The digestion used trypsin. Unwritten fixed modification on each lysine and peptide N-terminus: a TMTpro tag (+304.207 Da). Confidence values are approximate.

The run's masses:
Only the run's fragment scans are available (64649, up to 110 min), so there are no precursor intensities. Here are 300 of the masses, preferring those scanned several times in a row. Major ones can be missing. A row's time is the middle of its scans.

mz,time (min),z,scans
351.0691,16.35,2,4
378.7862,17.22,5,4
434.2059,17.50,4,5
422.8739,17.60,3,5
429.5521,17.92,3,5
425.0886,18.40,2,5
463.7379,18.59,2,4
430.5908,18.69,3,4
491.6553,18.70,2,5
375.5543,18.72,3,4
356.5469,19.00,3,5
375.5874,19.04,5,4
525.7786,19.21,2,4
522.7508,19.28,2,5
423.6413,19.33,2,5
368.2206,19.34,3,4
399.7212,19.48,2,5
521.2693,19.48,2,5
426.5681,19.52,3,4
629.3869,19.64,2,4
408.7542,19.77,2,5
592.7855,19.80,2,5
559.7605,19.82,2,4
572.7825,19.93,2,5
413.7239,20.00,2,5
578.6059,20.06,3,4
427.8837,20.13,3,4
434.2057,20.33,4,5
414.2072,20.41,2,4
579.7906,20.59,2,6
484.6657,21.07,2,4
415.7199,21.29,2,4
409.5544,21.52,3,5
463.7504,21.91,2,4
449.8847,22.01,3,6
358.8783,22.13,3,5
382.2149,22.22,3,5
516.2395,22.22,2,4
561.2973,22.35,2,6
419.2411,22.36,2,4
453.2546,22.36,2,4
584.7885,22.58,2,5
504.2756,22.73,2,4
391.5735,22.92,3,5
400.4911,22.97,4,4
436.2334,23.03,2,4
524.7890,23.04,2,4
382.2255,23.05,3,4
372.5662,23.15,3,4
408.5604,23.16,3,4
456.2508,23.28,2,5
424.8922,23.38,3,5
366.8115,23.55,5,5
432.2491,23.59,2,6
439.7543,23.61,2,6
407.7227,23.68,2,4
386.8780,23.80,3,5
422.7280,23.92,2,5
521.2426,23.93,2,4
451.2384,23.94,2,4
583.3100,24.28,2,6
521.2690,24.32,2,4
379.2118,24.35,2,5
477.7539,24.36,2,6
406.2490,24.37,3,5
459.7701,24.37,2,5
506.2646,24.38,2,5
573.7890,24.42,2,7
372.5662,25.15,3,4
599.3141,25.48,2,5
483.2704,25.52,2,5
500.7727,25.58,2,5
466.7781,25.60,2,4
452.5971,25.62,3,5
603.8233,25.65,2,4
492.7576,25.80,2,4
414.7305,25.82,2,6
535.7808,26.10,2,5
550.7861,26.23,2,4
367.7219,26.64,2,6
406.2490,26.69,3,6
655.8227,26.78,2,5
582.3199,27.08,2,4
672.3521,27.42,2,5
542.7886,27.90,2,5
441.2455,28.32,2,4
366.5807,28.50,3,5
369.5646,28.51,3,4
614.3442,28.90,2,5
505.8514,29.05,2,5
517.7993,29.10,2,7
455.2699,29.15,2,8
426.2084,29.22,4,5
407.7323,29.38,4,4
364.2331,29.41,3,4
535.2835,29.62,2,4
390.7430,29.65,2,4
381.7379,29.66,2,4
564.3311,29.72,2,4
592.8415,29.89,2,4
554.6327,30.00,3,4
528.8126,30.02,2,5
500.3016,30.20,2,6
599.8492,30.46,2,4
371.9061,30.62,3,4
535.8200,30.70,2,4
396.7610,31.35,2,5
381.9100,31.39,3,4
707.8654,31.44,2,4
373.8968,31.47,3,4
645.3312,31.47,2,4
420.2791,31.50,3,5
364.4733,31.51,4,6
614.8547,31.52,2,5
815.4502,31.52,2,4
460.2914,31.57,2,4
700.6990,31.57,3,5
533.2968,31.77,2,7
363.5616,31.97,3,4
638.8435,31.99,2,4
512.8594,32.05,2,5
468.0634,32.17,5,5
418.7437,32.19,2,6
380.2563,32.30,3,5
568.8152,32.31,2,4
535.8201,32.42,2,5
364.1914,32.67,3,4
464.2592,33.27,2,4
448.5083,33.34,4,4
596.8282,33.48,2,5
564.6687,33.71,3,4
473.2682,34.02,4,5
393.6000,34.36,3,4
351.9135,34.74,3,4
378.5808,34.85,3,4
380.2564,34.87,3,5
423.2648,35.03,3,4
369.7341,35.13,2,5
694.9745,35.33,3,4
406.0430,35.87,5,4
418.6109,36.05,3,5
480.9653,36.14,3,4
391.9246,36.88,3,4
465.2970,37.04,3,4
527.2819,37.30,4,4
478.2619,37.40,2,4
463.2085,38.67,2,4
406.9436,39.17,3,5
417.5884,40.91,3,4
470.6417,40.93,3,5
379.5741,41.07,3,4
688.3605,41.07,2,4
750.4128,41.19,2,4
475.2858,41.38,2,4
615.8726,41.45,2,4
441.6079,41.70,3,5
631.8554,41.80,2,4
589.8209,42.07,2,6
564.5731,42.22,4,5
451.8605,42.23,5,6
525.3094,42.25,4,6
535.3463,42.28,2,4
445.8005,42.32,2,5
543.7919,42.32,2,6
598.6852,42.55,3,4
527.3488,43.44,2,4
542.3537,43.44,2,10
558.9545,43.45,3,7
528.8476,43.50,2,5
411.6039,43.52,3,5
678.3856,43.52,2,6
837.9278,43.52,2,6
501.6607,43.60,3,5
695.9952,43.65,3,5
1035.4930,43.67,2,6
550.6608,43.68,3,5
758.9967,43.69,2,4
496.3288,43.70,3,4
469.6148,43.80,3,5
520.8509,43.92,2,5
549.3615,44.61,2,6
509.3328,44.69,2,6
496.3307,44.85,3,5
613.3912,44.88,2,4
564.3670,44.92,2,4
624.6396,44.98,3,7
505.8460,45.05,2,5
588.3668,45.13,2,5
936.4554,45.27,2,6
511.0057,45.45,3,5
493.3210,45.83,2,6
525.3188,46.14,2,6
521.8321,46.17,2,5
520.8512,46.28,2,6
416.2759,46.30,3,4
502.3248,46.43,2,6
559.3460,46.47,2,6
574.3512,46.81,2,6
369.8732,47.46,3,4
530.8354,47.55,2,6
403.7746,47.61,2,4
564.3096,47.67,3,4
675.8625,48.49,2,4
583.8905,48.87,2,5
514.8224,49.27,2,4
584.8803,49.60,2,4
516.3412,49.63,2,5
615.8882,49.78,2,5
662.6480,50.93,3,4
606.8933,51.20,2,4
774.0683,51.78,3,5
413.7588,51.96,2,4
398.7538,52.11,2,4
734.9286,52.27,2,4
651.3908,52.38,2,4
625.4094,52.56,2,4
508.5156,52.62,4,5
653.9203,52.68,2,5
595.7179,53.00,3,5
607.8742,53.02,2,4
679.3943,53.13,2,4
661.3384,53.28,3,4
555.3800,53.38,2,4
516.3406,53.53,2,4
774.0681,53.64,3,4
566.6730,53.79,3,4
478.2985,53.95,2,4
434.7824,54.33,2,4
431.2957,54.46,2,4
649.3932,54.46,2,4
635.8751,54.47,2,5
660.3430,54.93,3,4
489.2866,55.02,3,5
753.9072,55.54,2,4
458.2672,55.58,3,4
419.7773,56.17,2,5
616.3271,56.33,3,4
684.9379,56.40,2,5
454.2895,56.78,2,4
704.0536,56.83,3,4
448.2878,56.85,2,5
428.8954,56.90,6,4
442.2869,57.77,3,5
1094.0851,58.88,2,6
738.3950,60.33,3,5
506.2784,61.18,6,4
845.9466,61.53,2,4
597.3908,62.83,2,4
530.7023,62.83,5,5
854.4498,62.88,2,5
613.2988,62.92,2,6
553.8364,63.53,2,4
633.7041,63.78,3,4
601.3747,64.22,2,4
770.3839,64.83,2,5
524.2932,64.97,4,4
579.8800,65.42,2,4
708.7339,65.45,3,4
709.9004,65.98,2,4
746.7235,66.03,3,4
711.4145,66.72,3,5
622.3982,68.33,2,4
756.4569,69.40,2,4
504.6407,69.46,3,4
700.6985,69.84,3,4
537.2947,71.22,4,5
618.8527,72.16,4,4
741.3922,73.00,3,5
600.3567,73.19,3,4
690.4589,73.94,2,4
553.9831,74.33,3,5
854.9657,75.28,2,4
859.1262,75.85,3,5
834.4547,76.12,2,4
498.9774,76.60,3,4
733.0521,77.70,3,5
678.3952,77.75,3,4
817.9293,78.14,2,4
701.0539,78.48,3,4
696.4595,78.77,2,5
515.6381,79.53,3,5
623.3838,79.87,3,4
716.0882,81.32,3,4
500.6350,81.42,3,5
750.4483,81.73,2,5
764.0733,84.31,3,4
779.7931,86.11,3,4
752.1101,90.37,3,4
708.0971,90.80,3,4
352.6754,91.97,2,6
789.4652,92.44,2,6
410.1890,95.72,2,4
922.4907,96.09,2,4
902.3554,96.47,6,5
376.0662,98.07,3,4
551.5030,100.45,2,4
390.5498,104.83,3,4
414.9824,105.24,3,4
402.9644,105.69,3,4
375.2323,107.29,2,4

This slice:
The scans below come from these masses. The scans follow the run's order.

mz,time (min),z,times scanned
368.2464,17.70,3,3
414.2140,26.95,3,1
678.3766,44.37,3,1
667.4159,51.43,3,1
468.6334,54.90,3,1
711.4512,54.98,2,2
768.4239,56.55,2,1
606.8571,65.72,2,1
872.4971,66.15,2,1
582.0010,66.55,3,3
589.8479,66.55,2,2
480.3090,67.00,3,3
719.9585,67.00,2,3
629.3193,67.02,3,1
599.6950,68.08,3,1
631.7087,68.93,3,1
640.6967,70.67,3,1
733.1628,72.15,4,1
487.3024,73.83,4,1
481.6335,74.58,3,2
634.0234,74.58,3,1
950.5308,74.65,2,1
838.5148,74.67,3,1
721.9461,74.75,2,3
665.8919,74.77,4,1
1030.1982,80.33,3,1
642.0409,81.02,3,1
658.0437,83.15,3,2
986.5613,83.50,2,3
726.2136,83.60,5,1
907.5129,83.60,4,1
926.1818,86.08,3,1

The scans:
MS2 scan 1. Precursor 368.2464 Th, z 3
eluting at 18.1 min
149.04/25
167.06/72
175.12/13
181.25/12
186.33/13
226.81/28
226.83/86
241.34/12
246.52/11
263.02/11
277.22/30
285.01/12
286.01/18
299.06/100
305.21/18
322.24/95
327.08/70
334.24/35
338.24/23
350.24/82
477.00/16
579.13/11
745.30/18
Suggested sequence: no confident match

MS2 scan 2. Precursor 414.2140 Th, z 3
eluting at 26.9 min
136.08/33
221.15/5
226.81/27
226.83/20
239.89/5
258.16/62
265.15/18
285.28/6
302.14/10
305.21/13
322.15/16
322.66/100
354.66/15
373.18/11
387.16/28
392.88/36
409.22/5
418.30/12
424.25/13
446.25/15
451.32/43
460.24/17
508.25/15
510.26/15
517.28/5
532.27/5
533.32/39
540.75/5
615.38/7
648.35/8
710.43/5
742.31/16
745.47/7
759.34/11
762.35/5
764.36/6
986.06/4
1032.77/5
Suggested sequence: IDDRDM[Oxidation]R (fairly confident)
Fragment ions: 322.66 -> y5-CH4SO++, 258.16 -> y2-CH4SO+, 533.32 -> b2+, 392.88 -> p-CH4SO+++, 460.24 -> b5++, 322.15 -> y2+, 354.66 -> y5++, 305.21 -> tag ion, 418.30 -> b1+, 373.18 -> y3-CH4SO+, 648.35 -> b3+

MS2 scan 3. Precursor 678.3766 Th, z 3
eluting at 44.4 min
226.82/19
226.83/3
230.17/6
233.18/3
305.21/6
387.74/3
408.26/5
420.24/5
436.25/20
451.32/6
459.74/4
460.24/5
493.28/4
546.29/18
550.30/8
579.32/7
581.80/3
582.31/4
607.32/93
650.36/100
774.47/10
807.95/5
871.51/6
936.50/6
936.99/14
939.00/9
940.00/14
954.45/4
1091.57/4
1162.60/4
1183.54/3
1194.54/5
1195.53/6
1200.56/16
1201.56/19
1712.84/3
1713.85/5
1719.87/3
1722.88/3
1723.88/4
Suggested sequence: DEGLRTDAPPPEK (fairly confident)
Fragment ions: 546.29 -> b7++, 774.47 -> y4+, 305.21 -> tag ion, 871.51 -> y5+, 451.32 -> y1+, 420.24 -> b1+, 582.31 -> b8++ isotope, 1162.60 -> b8+, 1091.57 -> b7+, 581.80 -> b8++, 387.74 -> y4++

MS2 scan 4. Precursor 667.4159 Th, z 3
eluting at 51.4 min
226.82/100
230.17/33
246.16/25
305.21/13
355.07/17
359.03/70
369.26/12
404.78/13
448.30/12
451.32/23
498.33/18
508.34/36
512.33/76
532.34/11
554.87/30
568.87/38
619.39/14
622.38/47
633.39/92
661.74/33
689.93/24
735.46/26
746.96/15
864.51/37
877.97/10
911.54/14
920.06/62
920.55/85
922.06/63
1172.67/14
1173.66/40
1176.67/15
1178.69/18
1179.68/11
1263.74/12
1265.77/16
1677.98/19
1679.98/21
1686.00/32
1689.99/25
Suggested sequence: KASQIEINGK (confident)
Fragment ions: 633.39 -> b6++, 512.33 -> b4++, 622.38 -> y3+, 568.87 -> b5++, 864.51 -> y5+, 508.34 -> y2+, 661.74 -> p-NH3+++, 735.46 -> y4+, 689.93 -> b7++, 451.32 -> y1+, 1265.77 -> b6+, 746.96 -> b8++, 404.78 -> b2++, 305.21 -> tag ion, 369.26 -> b1++, 448.30 -> b3++, 1263.74 -> y9+

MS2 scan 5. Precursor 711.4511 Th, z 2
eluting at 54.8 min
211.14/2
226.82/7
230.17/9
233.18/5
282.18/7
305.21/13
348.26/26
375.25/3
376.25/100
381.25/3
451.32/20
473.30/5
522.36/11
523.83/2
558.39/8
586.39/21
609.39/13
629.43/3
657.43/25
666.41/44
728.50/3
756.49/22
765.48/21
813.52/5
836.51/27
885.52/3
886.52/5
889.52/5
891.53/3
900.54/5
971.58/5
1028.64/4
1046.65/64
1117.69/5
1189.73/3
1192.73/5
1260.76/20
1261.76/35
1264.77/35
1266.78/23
Suggested sequence: APIAVGSAK (confident)
Fragment ions: 376.25 -> b1+, 1046.65 -> y8+, 666.41 -> y4+, 836.51 -> y6+, 348.26 -> a1+, 657.43 -> b4+, 756.49 -> b5+, 765.48 -> y5+, 586.39 -> b3+, 451.32 -> y1+, 305.21 -> tag ion, 609.39 -> y3+, 522.36 -> y2+, 558.39 -> a3+, 282.18 -> internal-PIA, 900.54 -> b7+, 813.52 -> b6+, 473.30 -> b2+, 971.58 -> b8+, 1028.64 -> y8-H2O+, 728.50 -> a5+, 381.25 -> internal-PIAV, 629.43 -> a4+, 523.83 -> y8++, 211.14 -> internal-PI

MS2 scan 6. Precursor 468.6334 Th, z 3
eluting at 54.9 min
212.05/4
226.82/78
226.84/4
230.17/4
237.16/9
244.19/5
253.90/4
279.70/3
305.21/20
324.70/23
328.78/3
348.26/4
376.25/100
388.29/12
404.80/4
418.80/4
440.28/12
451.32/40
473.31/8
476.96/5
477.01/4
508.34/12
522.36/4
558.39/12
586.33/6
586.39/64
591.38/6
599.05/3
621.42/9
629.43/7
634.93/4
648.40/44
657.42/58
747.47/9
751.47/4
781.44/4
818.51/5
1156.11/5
Against scan 5, the neutral mass is about 18.01 Da lighter. The peaks in common include scan 5's b1+, b2+, b3+, b4+, y1+ and y2+. Shifted by that mass: scan 5's y3+ to 591.38, y4+ to 648.40, y5+ to 747.47, y6+ to 818.51.
Suggested sequence: APIAVGS[Dehydrated]AK (fairly confident)
Fragment ions: 376.25 -> b1+, 586.39 -> b3+, 657.42 -> b4+, 648.40 -> y4+, 451.32 -> y1+, 324.70 -> y4++, 305.21 -> tag ion, 558.39 -> a3+, 747.47 -> y5+, 473.31 -> b2+, 629.43 -> a4+, 591.38 -> y3+, 818.51 -> y6+, 522.36 -> y2+, 348.26 -> a1+

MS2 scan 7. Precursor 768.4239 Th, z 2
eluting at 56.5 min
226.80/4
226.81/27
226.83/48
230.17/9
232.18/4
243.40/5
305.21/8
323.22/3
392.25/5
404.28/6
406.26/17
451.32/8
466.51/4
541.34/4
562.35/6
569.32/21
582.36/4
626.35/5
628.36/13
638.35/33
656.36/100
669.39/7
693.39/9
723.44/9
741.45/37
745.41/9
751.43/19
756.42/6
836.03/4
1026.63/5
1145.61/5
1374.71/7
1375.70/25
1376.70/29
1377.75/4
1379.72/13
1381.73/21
Suggested sequence: SGLMSSSMK (fairly confident)
Fragment ions: 693.39 -> b4+, 305.21 -> tag ion, 451.32 -> y1+, 669.39 -> y3+, 756.42 -> y4+, 562.35 -> b3+, 392.25 -> b1+, 582.36 -> y2+

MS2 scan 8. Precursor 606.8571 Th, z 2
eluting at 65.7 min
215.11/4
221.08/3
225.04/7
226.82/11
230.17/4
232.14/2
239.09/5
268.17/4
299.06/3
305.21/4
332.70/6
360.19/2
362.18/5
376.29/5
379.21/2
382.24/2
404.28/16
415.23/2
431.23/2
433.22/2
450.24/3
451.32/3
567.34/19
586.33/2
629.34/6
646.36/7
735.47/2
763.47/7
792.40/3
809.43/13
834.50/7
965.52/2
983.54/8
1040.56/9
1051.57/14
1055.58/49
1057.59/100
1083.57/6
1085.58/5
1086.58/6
Suggested sequence: VYPVAFGR (confident)
Fragment ions: 567.34 -> b2+, 404.28 -> b1+, 809.43 -> y7+, 834.50 -> b5+, 646.36 -> y6+, 763.47 -> b4+, 629.34 -> y6-NH3+, 376.29 -> a1+, 362.18 -> y3-NH3+, 268.17 -> internal-PVA, 215.11 -> y2-NH3+, 305.21 -> tag ion, 792.40 -> y7-NH3+, 450.24 -> y4+, 735.47 -> a4+, 431.23 -> internal-YPVA, 433.22 -> y4-NH3+, 232.14 -> y2+, 360.19 -> internal-YPV, 415.23 -> internal-PVAF, 379.21 -> y3+

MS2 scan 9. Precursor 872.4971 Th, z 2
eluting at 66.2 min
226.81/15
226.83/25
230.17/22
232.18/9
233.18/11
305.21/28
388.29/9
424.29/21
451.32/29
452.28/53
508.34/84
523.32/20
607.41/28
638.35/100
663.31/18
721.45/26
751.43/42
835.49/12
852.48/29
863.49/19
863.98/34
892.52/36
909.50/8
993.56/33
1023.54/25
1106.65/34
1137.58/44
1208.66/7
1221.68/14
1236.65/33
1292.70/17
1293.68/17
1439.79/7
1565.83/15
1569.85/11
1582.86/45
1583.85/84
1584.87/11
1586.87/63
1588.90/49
Suggested sequence: FADLTGNNVGK (confident)
Fragment ions: 638.35 -> b3+, 508.34 -> y2+, 452.28 -> b1+, 1137.58 -> b8+, 751.43 -> b4+, 892.52 -> y6+, 1106.65 -> y8+, 863.98 -> p-NH3++, 1236.65 -> b9+, 993.56 -> y7+, 852.48 -> b5+, 451.32 -> y1+, 607.41 -> y3+, 305.21 -> tag ion, 721.45 -> y4+, 1023.54 -> b7+, 424.29 -> a1+, 523.32 -> b2+, 863.49 -> p-H2O++, 1292.70 -> y10+, 1293.68 -> b10+, 1221.68 -> y9+, 835.49 -> y5+, 909.50 -> b6+, 1208.66 -> a9+

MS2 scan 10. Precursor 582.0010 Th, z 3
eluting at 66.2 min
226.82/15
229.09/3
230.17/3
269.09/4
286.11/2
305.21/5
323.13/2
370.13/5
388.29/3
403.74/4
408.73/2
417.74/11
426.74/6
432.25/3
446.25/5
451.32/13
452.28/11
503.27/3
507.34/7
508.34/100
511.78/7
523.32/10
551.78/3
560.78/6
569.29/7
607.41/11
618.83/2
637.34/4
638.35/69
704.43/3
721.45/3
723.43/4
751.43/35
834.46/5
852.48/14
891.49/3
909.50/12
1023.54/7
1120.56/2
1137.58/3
The same neutral mass as scan 9, in a different charge state and at about the same time. Recurring here: scan 9's b5+, b6+, b7+, b8+, y1+, y2+, y3+ and y4+.
Suggested sequence: FADLTGNNVGK (confident)
Fragment ions: 508.34 -> y2+, 638.35 -> b3+, 751.43 -> b4+, 852.48 -> b5+, 451.32 -> y1+, 909.50 -> b6+, 607.41 -> y3+, 452.28 -> b1+, 523.32 -> b2+, 1023.54 -> b7+, 305.21 -> tag ion, 834.46 -> b5-H2O+, 723.43 -> a4+, 721.45 -> y4+, 1137.58 -> b8+, 891.49 -> b6-H2O+, 229.09 -> internal-NN, 704.43 -> y4-NH3+, 286.11 -> internal-GNN, 1120.56 -> b8-NH3+

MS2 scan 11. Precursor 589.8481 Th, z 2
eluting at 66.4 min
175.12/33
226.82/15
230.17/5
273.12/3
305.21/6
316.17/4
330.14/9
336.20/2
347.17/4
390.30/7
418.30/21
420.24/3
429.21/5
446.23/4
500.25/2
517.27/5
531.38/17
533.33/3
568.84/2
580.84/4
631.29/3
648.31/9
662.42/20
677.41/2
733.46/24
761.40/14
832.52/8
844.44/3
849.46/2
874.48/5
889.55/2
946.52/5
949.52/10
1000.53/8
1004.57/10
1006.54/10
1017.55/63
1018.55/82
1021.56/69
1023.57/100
Suggested sequence: LIMAVGDR (confident)
Fragment ions: 175.12 -> y1+, 733.46 -> b4+, 418.30 -> b1+, 662.42 -> b3+, 531.38 -> b2+, 761.40 -> y7+, 1004.57 -> b7+, 330.14 -> y3-NH3+, 648.31 -> y6+, 832.52 -> b5+, 390.30 -> a1+, 305.21 -> tag ion, 517.27 -> y5+, 429.21 -> y4-NH3+, 316.17 -> internal-IMA, 580.84 -> p-H2O++, 446.23 -> y4+, 347.17 -> y3+, 631.29 -> y6-NH3+, 273.12 -> y2-NH3+, 889.55 -> b6+, 500.25 -> y5-NH3+

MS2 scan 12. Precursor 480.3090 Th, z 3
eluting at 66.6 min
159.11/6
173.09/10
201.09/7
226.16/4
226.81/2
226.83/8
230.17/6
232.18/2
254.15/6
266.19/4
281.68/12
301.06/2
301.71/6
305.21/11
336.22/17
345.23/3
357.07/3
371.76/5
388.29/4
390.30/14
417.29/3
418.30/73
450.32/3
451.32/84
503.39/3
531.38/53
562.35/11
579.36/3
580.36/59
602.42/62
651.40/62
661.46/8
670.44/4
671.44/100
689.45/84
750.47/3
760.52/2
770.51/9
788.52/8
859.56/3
Suggested sequence: IIASVAEK (confident)
Fragment ions: 671.44 -> b4-H2O+, 451.32 -> y1+, 689.45 -> b4+, 418.30 -> b1+, 602.42 -> b3+, 651.40 -> y3+, 580.36 -> y2+, 531.38 -> b2+, 390.30 -> a1+, 281.68 -> y2-H2O++, 305.21 -> tag ion, 562.35 -> y2-H2O+, 173.09 -> internal-AE-CO, 770.51 -> b5-H2O+, 788.52 -> b5+, 661.46 -> a4+, 201.09 -> internal-AE, 226.16 -> y1++, 859.56 -> b6+, 503.39 -> a2+, 750.47 -> y4+, 760.52 -> a5+

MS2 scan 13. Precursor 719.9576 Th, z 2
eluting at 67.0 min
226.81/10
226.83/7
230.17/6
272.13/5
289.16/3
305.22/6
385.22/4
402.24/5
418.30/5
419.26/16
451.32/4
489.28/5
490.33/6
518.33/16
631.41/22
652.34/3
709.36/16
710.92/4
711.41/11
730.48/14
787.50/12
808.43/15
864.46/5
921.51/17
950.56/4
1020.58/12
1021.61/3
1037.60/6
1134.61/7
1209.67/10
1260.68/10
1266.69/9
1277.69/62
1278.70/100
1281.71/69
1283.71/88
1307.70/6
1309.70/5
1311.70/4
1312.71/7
Suggested sequence: IIASVAEK (fairly confident)
Fragment ions: 419.26 -> y5++, 305.22 -> tag ion, 418.30 -> b1+, 451.32 -> y1+, 1021.61 -> y7+
Probably co-isolated: NVLVGYSLGGR (2+), giving 289.16 -> y3+, 402.24 -> y4+, 489.28 -> y5+, 518.33 -> b2+, 631.41 -> b3+, 652.34 -> y6+, 709.36 -> y7+, 730.48 -> b4+, 787.50 -> b5+, 808.43 -> y8+, 921.51 -> y9+, 950.56 -> b6+, 1020.58 -> y10+, 1037.60 -> b7+

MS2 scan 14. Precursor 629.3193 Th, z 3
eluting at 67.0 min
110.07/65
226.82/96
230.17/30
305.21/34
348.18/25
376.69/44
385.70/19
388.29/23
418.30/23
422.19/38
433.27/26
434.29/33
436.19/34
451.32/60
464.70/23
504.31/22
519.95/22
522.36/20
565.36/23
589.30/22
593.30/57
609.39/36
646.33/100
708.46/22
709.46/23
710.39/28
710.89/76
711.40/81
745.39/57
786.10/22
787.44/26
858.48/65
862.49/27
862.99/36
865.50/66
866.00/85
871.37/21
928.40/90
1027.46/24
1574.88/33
Suggested sequence: no confident match

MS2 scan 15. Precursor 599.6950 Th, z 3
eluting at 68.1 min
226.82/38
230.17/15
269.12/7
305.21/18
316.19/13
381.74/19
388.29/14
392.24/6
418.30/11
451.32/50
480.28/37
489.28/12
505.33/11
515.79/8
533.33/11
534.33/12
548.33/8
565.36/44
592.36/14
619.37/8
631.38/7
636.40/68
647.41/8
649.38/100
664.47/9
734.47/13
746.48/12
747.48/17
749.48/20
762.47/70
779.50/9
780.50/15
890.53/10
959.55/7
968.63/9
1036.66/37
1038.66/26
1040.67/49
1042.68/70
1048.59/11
Suggested sequence: SISGIQSAIANK (tentative) / SLSGIQSAIANK (tentative)
Fragment ions (first sequence): 649.38 -> b4+, 762.47 -> b5+, 636.40 -> y3+, 451.32 -> y1+, 565.36 -> y2+, 749.48 -> y4+, 305.21 -> tag ion, 592.36 -> b3+, 734.47 -> a5+, 1048.59 -> b8+, 505.33 -> b2+, 890.53 -> b6+, 619.37 -> y3-NH3+, 548.33 -> y2-NH3+, 631.38 -> b4-H2O+, 959.55 -> b7-H2O+, 392.24 -> b1+

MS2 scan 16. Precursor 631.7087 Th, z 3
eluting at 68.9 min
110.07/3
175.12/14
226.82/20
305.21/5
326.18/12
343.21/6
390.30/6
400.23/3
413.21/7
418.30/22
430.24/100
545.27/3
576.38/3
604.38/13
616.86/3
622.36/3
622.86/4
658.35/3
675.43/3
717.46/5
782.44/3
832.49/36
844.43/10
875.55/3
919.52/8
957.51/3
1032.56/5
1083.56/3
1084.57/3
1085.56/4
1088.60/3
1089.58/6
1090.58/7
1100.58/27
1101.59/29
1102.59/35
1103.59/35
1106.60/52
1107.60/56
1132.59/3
Suggested sequence: TIGVISHVEAMK (fairly confident)
Fragment ions: 305.21 -> tag ion, 875.55 -> b6+, 675.43 -> b4+, 576.38 -> b3+, 110.07 -> Imm-H, 782.44 -> y4+
Probably co-isolated: LWIDSPAR (2+), giving 175.12 -> y1+, 343.21 -> y3+, 430.24 -> y4+, 545.27 -> y5+, 604.38 -> b2+, 658.35 -> y6+, 717.46 -> b3+, 832.49 -> b4+, 844.43 -> y7+, 919.52 -> b5+

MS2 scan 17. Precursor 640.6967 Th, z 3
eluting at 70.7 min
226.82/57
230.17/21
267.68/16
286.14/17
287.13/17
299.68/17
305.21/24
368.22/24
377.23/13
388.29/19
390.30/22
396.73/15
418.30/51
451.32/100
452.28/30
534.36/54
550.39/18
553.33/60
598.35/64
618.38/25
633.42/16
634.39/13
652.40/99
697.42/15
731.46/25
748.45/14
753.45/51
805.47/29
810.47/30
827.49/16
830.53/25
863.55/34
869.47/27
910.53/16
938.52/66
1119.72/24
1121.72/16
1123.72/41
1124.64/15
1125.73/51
Suggested sequence: FTVTGQLGDVM[Oxidation]K (confident)
Fragment ions: 451.32 -> y1+, 652.40 -> b3+, 938.52 -> b6+, 598.35 -> y2+, 553.33 -> b2+, 534.36 -> y2-CH4SO+, 753.45 -> b4+, 810.47 -> b5+, 452.28 -> b1+, 805.47 -> y5-CH4SO+, 869.47 -> y5+, 305.21 -> tag ion, 286.14 -> internal-LGD, 299.68 -> y2++, 287.13 -> internal-TGQ, 910.53 -> a6+, 633.42 -> y3-CH4SO+, 267.68 -> y2-CH4SO++, 697.42 -> y3+, 748.45 -> y4-CH4SO+, 634.39 -> b3-H2O+

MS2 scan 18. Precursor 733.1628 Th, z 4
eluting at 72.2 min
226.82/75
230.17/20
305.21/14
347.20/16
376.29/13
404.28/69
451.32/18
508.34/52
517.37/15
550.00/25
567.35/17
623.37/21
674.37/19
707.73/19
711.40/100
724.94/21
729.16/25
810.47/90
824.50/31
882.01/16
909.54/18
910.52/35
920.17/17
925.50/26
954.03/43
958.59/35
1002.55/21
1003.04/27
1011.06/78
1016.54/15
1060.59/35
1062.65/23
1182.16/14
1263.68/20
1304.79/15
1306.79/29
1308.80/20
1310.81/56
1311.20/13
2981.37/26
Suggested sequence: VYSGVVNSGDTVLNSVKAARER (fairly confident)
Fragment ions: 711.40 -> b4+, 810.47 -> b5+, 1011.06 -> y16++, 404.28 -> b1+, 954.03 -> y15++, 910.52 -> y14++, 1060.59 -> y17++, 824.50 -> y12++, 550.00 -> y12+++, 1002.55 -> y16-NH3++, 1263.68 -> y21++, 674.37 -> y16+++, 909.54 -> b6+, 567.35 -> b2+, 882.01 -> y13++, 1182.16 -> y20++, 305.21 -> tag ion, 376.29 -> a1+

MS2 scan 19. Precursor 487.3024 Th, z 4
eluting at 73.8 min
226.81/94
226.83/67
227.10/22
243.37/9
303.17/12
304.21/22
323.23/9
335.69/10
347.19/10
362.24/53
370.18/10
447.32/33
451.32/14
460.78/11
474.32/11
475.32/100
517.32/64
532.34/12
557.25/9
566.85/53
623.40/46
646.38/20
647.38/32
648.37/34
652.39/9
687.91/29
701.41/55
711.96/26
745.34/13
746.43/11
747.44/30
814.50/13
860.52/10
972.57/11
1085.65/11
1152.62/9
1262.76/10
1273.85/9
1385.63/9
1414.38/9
Suggested sequence: GIPELVLTPDRK (confident)
Fragment ions: 475.32 -> b2+, 517.32 -> y6++, 701.41 -> b4+, 362.24 -> b1+, 566.85 -> y7++, 623.40 -> y8++, 447.32 -> a2+, 687.91 -> y9++, 227.10 -> internal-PE, 304.21 -> y2++, 451.32 -> y1+, 814.50 -> b5+, 460.78 -> y5++

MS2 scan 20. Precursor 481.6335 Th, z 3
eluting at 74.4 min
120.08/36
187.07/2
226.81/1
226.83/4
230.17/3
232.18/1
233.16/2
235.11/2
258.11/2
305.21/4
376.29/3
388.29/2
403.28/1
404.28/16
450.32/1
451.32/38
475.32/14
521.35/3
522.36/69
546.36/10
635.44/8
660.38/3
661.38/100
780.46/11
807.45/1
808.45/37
Suggested sequence: VAADFLAK (confident)
Fragment ions: 661.38 -> b4+, 522.36 -> y2+, 451.32 -> y1+, 808.45 -> b5+, 120.08 -> Imm-F, 404.28 -> b1+, 475.32 -> b2+, 780.46 -> a5+, 546.36 -> b3+, 635.44 -> y3+, 305.21 -> tag ion, 376.29 -> a1+, 258.11 -> internal-AAD, 187.07 -> internal-AD

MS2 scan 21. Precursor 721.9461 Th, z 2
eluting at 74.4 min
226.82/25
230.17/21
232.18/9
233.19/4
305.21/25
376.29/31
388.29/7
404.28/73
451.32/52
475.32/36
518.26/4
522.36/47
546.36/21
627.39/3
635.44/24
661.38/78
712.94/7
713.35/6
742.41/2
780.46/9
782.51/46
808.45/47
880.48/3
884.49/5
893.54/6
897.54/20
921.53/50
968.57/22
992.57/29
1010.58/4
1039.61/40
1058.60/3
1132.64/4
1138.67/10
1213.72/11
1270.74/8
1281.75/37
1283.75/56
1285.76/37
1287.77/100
Same neutral mass as scan 20, in a different charge state and at about the same time. The peaks in common include scan 20's b1+, b2+, b3+, b4+, b5+, y1+, y2+ and y3+.
Suggested sequence: VAADFLAK (confident)
Fragment ions: 661.38 -> b4+, 404.28 -> b1+, 451.32 -> y1+, 921.53 -> b6+, 522.36 -> y2+, 808.45 -> b5+, 782.51 -> y4+, 1039.61 -> y7+, 475.32 -> b2+, 376.29 -> a1+, 992.57 -> b7+, 305.21 -> tag ion, 635.44 -> y3+, 968.57 -> y6+, 546.36 -> b3+, 897.54 -> y5+, 780.46 -> a5+, 712.94 -> p-H2O++, 893.54 -> a6+

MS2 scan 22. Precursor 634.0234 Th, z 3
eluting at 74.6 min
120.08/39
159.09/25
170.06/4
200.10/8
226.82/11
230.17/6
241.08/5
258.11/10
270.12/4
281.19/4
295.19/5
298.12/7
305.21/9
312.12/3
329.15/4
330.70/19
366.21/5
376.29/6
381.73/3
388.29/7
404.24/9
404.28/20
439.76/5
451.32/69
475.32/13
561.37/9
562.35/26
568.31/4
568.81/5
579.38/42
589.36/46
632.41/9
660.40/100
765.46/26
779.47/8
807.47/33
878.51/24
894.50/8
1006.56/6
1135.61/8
Suggested sequence: VANAFAQEWQK (confident)
Fragment ions: 660.40 -> b4+, 451.32 -> y1+, 589.36 -> b3+, 579.38 -> y2+, 120.08 -> Imm-F, 807.47 -> b5+, 562.35 -> y2-NH3+, 765.46 -> y3+, 159.09 -> Imm-W, 878.51 -> b6+, 404.28 -> b1+, 475.32 -> b2+, 258.11 -> internal-QE, 305.21 -> tag ion, 561.37 -> a3+, 632.41 -> a4+, 894.50 -> y4+, 779.47 -> a5+, 200.10 -> internal-AQ, 1135.61 -> b8+, 1006.56 -> b7+, 376.29 -> a1+, 329.15 -> internal-AQE

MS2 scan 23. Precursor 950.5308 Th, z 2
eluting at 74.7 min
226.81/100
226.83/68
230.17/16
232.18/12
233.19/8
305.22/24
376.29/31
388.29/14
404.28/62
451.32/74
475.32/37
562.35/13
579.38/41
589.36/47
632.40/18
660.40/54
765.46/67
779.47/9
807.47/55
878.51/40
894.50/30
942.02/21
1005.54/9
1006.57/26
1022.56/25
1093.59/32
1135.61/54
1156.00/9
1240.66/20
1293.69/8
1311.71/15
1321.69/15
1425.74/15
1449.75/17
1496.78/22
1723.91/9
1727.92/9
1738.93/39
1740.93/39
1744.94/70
Same neutral mass as scan 22, in a different charge state and at about the same time. Recurring here: scan 22's b5+, b6+, b7+, b8+, y1+, y2+, y3+ and y4+.
Suggested sequence: VANAFAQEWQK (confident)
Fragment ions: 451.32 -> y1+, 765.46 -> y3+, 404.28 -> b1+, 807.47 -> b5+, 1135.61 -> b8+, 660.40 -> b4+, 589.36 -> b3+, 579.38 -> y2+, 878.51 -> b6+, 475.32 -> b2+, 1093.59 -> y6+, 376.29 -> a1+, 894.50 -> y4+, 1006.57 -> b7+, 1022.56 -> y5+, 305.22 -> tag ion, 1496.78 -> y10+, 942.02 -> p-NH3++, 1240.66 -> y7+, 632.40 -> a4+, 1449.75 -> b10+, 1321.69 -> b9+, 1425.74 -> y9+, 1311.71 -> y8+, 562.35 -> y2-NH3+, 1005.54 -> y5-NH3+, 779.47 -> a5+, 1293.69 -> y8-H2O+

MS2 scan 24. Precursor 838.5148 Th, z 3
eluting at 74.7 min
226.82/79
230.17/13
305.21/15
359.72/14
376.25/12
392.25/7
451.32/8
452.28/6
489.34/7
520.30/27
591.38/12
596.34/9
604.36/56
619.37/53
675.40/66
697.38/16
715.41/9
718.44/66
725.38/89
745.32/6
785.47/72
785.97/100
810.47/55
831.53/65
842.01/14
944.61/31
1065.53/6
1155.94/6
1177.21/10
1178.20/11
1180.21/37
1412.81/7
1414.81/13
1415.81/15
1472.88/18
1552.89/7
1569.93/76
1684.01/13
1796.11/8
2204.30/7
Suggested sequence: SQVVLLPPVKEQAEIVR (confident)
Fragment ions: 785.97 -> y11++ isotope, 1569.93 -> y11+, 785.47 -> y11++, 718.44 -> b4+, 831.53 -> b5+, 619.37 -> b3+, 944.61 -> b6+, 520.30 -> b2+, 1472.88 -> y10+, 305.21 -> tag ion, 842.01 -> y12++, 591.38 -> a3+, 715.41 -> y6+, 1796.11 -> y13+, 1552.89 -> y11-NH3+, 392.25 -> b1+

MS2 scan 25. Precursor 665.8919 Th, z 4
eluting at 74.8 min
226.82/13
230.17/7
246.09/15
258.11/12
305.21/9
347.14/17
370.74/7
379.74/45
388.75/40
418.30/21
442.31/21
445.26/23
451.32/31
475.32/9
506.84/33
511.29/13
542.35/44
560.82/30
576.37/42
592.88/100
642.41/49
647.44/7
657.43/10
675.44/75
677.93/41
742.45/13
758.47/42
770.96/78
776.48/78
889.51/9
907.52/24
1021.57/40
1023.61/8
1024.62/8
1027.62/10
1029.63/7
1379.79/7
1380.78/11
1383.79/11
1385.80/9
Suggested sequence: IGTVTMNVGEAVTAEKK (confident)
Fragment ions: 592.88 -> y5++, 770.96 -> y9++, 776.48 -> b5+, 675.44 -> b4+, 642.41 -> y6++, 542.35 -> y4++, 758.47 -> b5-H2O+, 576.37 -> b3+, 677.93 -> y7++, 1021.57 -> b7+, 506.84 -> y3++, 451.32 -> y1+, 907.52 -> b6+, 442.31 -> y2++, 418.30 -> b1+, 347.14 -> internal-TMN, 246.09 -> internal-MN, 742.45 -> y8++, 258.11 -> internal-GEA, 657.43 -> b4-H2O+, 889.51 -> b6-H2O+, 475.32 -> b2+, 305.21 -> tag ion, 647.44 -> a4+

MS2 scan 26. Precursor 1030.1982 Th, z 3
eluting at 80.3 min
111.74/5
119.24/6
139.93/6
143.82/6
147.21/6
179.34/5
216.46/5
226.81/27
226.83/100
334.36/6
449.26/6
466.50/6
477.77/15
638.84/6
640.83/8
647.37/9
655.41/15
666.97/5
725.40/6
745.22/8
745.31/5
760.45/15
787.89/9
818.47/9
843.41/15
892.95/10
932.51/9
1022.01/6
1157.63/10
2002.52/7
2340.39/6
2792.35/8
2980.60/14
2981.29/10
Suggested sequence: ENVIHGYYGYGQVFPQNYFGK (confident)
Fragment ions: 760.45 -> b4+, 843.41 -> b12++, 477.77 -> b6++, 655.41 -> y3+, 1157.63 -> y7+, 892.95 -> b13++, 647.37 -> b3+, 818.47 -> y4+, 932.51 -> y5+, 640.83 -> b8++, 449.26 -> b5++

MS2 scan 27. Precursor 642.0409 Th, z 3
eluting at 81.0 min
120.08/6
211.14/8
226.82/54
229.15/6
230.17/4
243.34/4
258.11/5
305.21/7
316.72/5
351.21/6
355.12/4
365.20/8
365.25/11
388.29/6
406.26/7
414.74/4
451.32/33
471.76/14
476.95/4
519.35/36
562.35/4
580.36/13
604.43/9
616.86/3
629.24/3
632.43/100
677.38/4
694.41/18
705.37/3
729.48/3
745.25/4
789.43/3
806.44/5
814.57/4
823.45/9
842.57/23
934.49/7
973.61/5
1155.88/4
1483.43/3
Suggested sequence: TLLPLMQENEK (confident)
Fragment ions: 632.43 -> b3+, 519.35 -> b2+, 451.32 -> y1+, 842.57 -> b5+, 694.41 -> y3+, 580.36 -> y2+, 604.43 -> a3+, 823.45 -> y4+, 211.14 -> internal-LP, 406.26 -> b1+, 934.49 -> y5-NH3+, 305.21 -> tag ion, 973.61 -> b6+, 258.11 -> internal-QE, 562.35 -> y2-H2O+, 814.57 -> a5+, 677.38 -> y3-NH3+, 729.48 -> b4+

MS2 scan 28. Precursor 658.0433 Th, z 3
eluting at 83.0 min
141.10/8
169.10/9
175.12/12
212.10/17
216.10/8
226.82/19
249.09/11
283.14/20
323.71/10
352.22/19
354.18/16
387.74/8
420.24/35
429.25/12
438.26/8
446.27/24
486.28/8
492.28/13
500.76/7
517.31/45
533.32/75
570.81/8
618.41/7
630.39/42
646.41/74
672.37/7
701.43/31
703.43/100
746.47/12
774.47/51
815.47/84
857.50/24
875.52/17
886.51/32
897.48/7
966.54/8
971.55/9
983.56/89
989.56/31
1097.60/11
Suggested sequence: DLLGATNPANALAGTLR (confident)
Fragment ions: 703.43 -> b4+, 983.56 -> y10+, 815.47 -> y8+, 533.32 -> b2+, 646.41 -> b3+, 774.47 -> b5+, 517.31 -> y5+, 630.39 -> y6+, 420.24 -> b1+, 886.51 -> y9+, 701.43 -> y7+, 989.56 -> b7+, 446.27 -> y4+, 857.50 -> b6-H2O+, 283.14 -> internal-NPA, 212.10 -> internal-NP, 875.52 -> b6+, 354.18 -> internal-PANA, 492.28 -> y10++, 746.47 -> a5+, 175.12 -> y1+, 1097.60 -> y11+, 169.10 -> internal-PA, 971.55 -> b7-H2O+, 141.10 -> internal-PA-CO, 216.10 -> internal-TN, 966.54 -> y10-NH3+, 618.41 -> a3+

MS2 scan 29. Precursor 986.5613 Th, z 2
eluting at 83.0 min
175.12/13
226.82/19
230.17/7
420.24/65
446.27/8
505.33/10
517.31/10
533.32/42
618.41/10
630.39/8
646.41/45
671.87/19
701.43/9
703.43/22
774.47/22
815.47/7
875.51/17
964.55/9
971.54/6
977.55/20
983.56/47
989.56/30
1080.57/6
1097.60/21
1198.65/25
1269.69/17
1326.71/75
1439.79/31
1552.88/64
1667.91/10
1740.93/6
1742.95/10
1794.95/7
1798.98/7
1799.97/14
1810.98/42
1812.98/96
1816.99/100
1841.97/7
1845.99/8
The same neutral mass as scan 28, at another charge and at about the same time. The peaks in common include scan 28's y1+, y4+, y5+, y6+, y7+, y8+, y10+ and y11+.
Suggested sequence: DLLGATNPANALAGTLR (confident)
Fragment ions: 1326.71 -> y14+, 420.24 -> b1+, 1552.88 -> y16+, 983.56 -> y10+, 646.41 -> b3+, 533.32 -> b2+, 1439.79 -> y15+, 989.56 -> b7+, 1198.65 -> y12+, 703.43 -> b4+, 774.47 -> b5+, 1097.60 -> y11+, 977.55 -> p-H2O++, 1269.69 -> y13+, 875.51 -> b6+, 175.12 -> y1+, 517.31 -> y5+, 505.33 -> a2+, 618.41 -> a3+, 701.43 -> y7+, 630.39 -> y6+, 446.27 -> y4+, 815.47 -> y8+, 971.54 -> b7-H2O+, 1080.57 -> y11-NH3+

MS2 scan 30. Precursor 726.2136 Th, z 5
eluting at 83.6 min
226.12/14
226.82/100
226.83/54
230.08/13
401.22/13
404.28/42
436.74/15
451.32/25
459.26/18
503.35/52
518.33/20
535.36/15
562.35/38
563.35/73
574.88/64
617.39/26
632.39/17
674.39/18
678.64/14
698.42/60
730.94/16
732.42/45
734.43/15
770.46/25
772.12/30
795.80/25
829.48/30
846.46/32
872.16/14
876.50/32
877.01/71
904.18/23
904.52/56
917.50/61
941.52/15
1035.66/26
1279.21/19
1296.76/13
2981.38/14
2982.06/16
Suggested sequence: VVNDNAPQTAKEPDYLDIPAFLRK (confident)
Fragment ions: 574.88 -> y7++, 917.50 -> b6+, 904.52 -> y18+++ isotope, 503.35 -> b2+, 732.42 -> b4+, 404.28 -> b1+, 876.50 -> y12++, 846.46 -> b5+, 1035.66 -> y6+, 617.39 -> b3+, 451.32 -> y1+, 770.46 -> y10++, 904.18 -> y18+++, 518.33 -> y6++, 632.39 -> y8++, 734.43 -> internal-TAKE

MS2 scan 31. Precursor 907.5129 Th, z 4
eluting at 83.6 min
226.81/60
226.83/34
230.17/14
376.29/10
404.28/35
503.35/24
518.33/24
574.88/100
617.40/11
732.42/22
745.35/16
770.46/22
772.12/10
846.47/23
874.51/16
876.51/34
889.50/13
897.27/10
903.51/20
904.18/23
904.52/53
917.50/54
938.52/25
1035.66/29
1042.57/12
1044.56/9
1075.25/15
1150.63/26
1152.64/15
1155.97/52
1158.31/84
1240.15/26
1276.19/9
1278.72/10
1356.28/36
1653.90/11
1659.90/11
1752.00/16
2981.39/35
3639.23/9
Same neutral mass as scan 30, in a different charge state and at about the same time. Shared peaks include scan 30's b5+, b6+, y6+, y6++, y7++, y10++, y12++ and y18+++.
Suggested sequence: VVNDNAPQTAKEPDYLDIPAFLRK (fairly confident)
Fragment ions: 574.88 -> y7++, 917.50 -> b6+, 904.52 -> y18+++ isotope, 404.28 -> b1+, 876.51 -> y12++, 1035.66 -> y6+, 1240.15 -> b17++, 938.52 -> b12++, 518.33 -> y6++, 503.35 -> b2+, 904.18 -> y18+++, 846.47 -> b5+, 732.42 -> b4+, 770.46 -> y10++, 1752.00 -> y12+, 1075.25 -> y23+++, 889.50 -> a6+, 617.40 -> b3+, 376.29 -> a1+, 1044.56 -> b14++

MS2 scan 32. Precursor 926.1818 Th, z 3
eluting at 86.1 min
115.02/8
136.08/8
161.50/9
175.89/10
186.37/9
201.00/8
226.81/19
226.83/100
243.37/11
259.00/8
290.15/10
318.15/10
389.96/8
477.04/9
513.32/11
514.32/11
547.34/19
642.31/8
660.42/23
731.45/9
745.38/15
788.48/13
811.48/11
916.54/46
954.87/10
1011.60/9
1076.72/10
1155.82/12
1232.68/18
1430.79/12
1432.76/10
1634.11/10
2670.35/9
Suggested sequence: ELLQQPGYIQAGYSLLNAPVAAR (fairly confident)
Fragment ions: 916.54 -> b5+, 660.42 -> b3+, 547.34 -> b2+, 788.48 -> b4+, 1430.79 -> y14+, 513.32 -> y5+, 811.48 -> y8+, 318.15 -> internal-PGY, 1011.60 -> y10+, 136.08 -> Imm-Y

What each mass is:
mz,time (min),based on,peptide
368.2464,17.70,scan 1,unassigned
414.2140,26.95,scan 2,IDDRDM[Oxidation]R
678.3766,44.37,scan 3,DEGLRTDAPPPEK
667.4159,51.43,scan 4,KASQIEINGK
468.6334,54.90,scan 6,APIAVGS[Dehydrated]AK
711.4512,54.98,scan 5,APIAVGSAK
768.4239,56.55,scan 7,SGLMSSSMK
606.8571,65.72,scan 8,VYPVAFGR
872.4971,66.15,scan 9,FADLTGNNVGK
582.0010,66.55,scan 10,FADLTGNNVGK
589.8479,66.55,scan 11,LIMAVGDR
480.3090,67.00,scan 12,IIASVAEK
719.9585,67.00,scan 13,IIASVAEK
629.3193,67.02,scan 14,unassigned
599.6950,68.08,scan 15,SISGIQSAIANK (I or L uncertain)
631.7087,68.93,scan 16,TIGVISHVEAMK
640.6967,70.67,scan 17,FTVTGQLGDVM[Oxidation]K
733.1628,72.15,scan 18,VYSGVVNSGDTVLNSVKAARER
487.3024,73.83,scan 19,GIPELVLTPDRK
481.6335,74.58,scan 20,VAADFLAK
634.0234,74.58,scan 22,VANAFAQEWQK
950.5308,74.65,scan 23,VANAFAQEWQK
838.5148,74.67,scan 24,SQVVLLPPVKEQAEIVR
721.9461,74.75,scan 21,VAADFLAK
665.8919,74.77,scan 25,IGTVTMNVGEAVTAEKK
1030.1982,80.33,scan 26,ENVIHGYYGYGQVFPQNYFGK
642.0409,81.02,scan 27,TLLPLMQENEK
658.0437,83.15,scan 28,DLLGATNPANALAGTLR
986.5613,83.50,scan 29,DLLGATNPANALAGTLR
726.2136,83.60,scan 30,VVNDNAPQTAKEPDYLDIPAFLRK
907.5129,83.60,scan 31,VVNDNAPQTAKEPDYLDIPAFLRK
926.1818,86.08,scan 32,ELLQQPGYIQAGYSLLNAPVAAR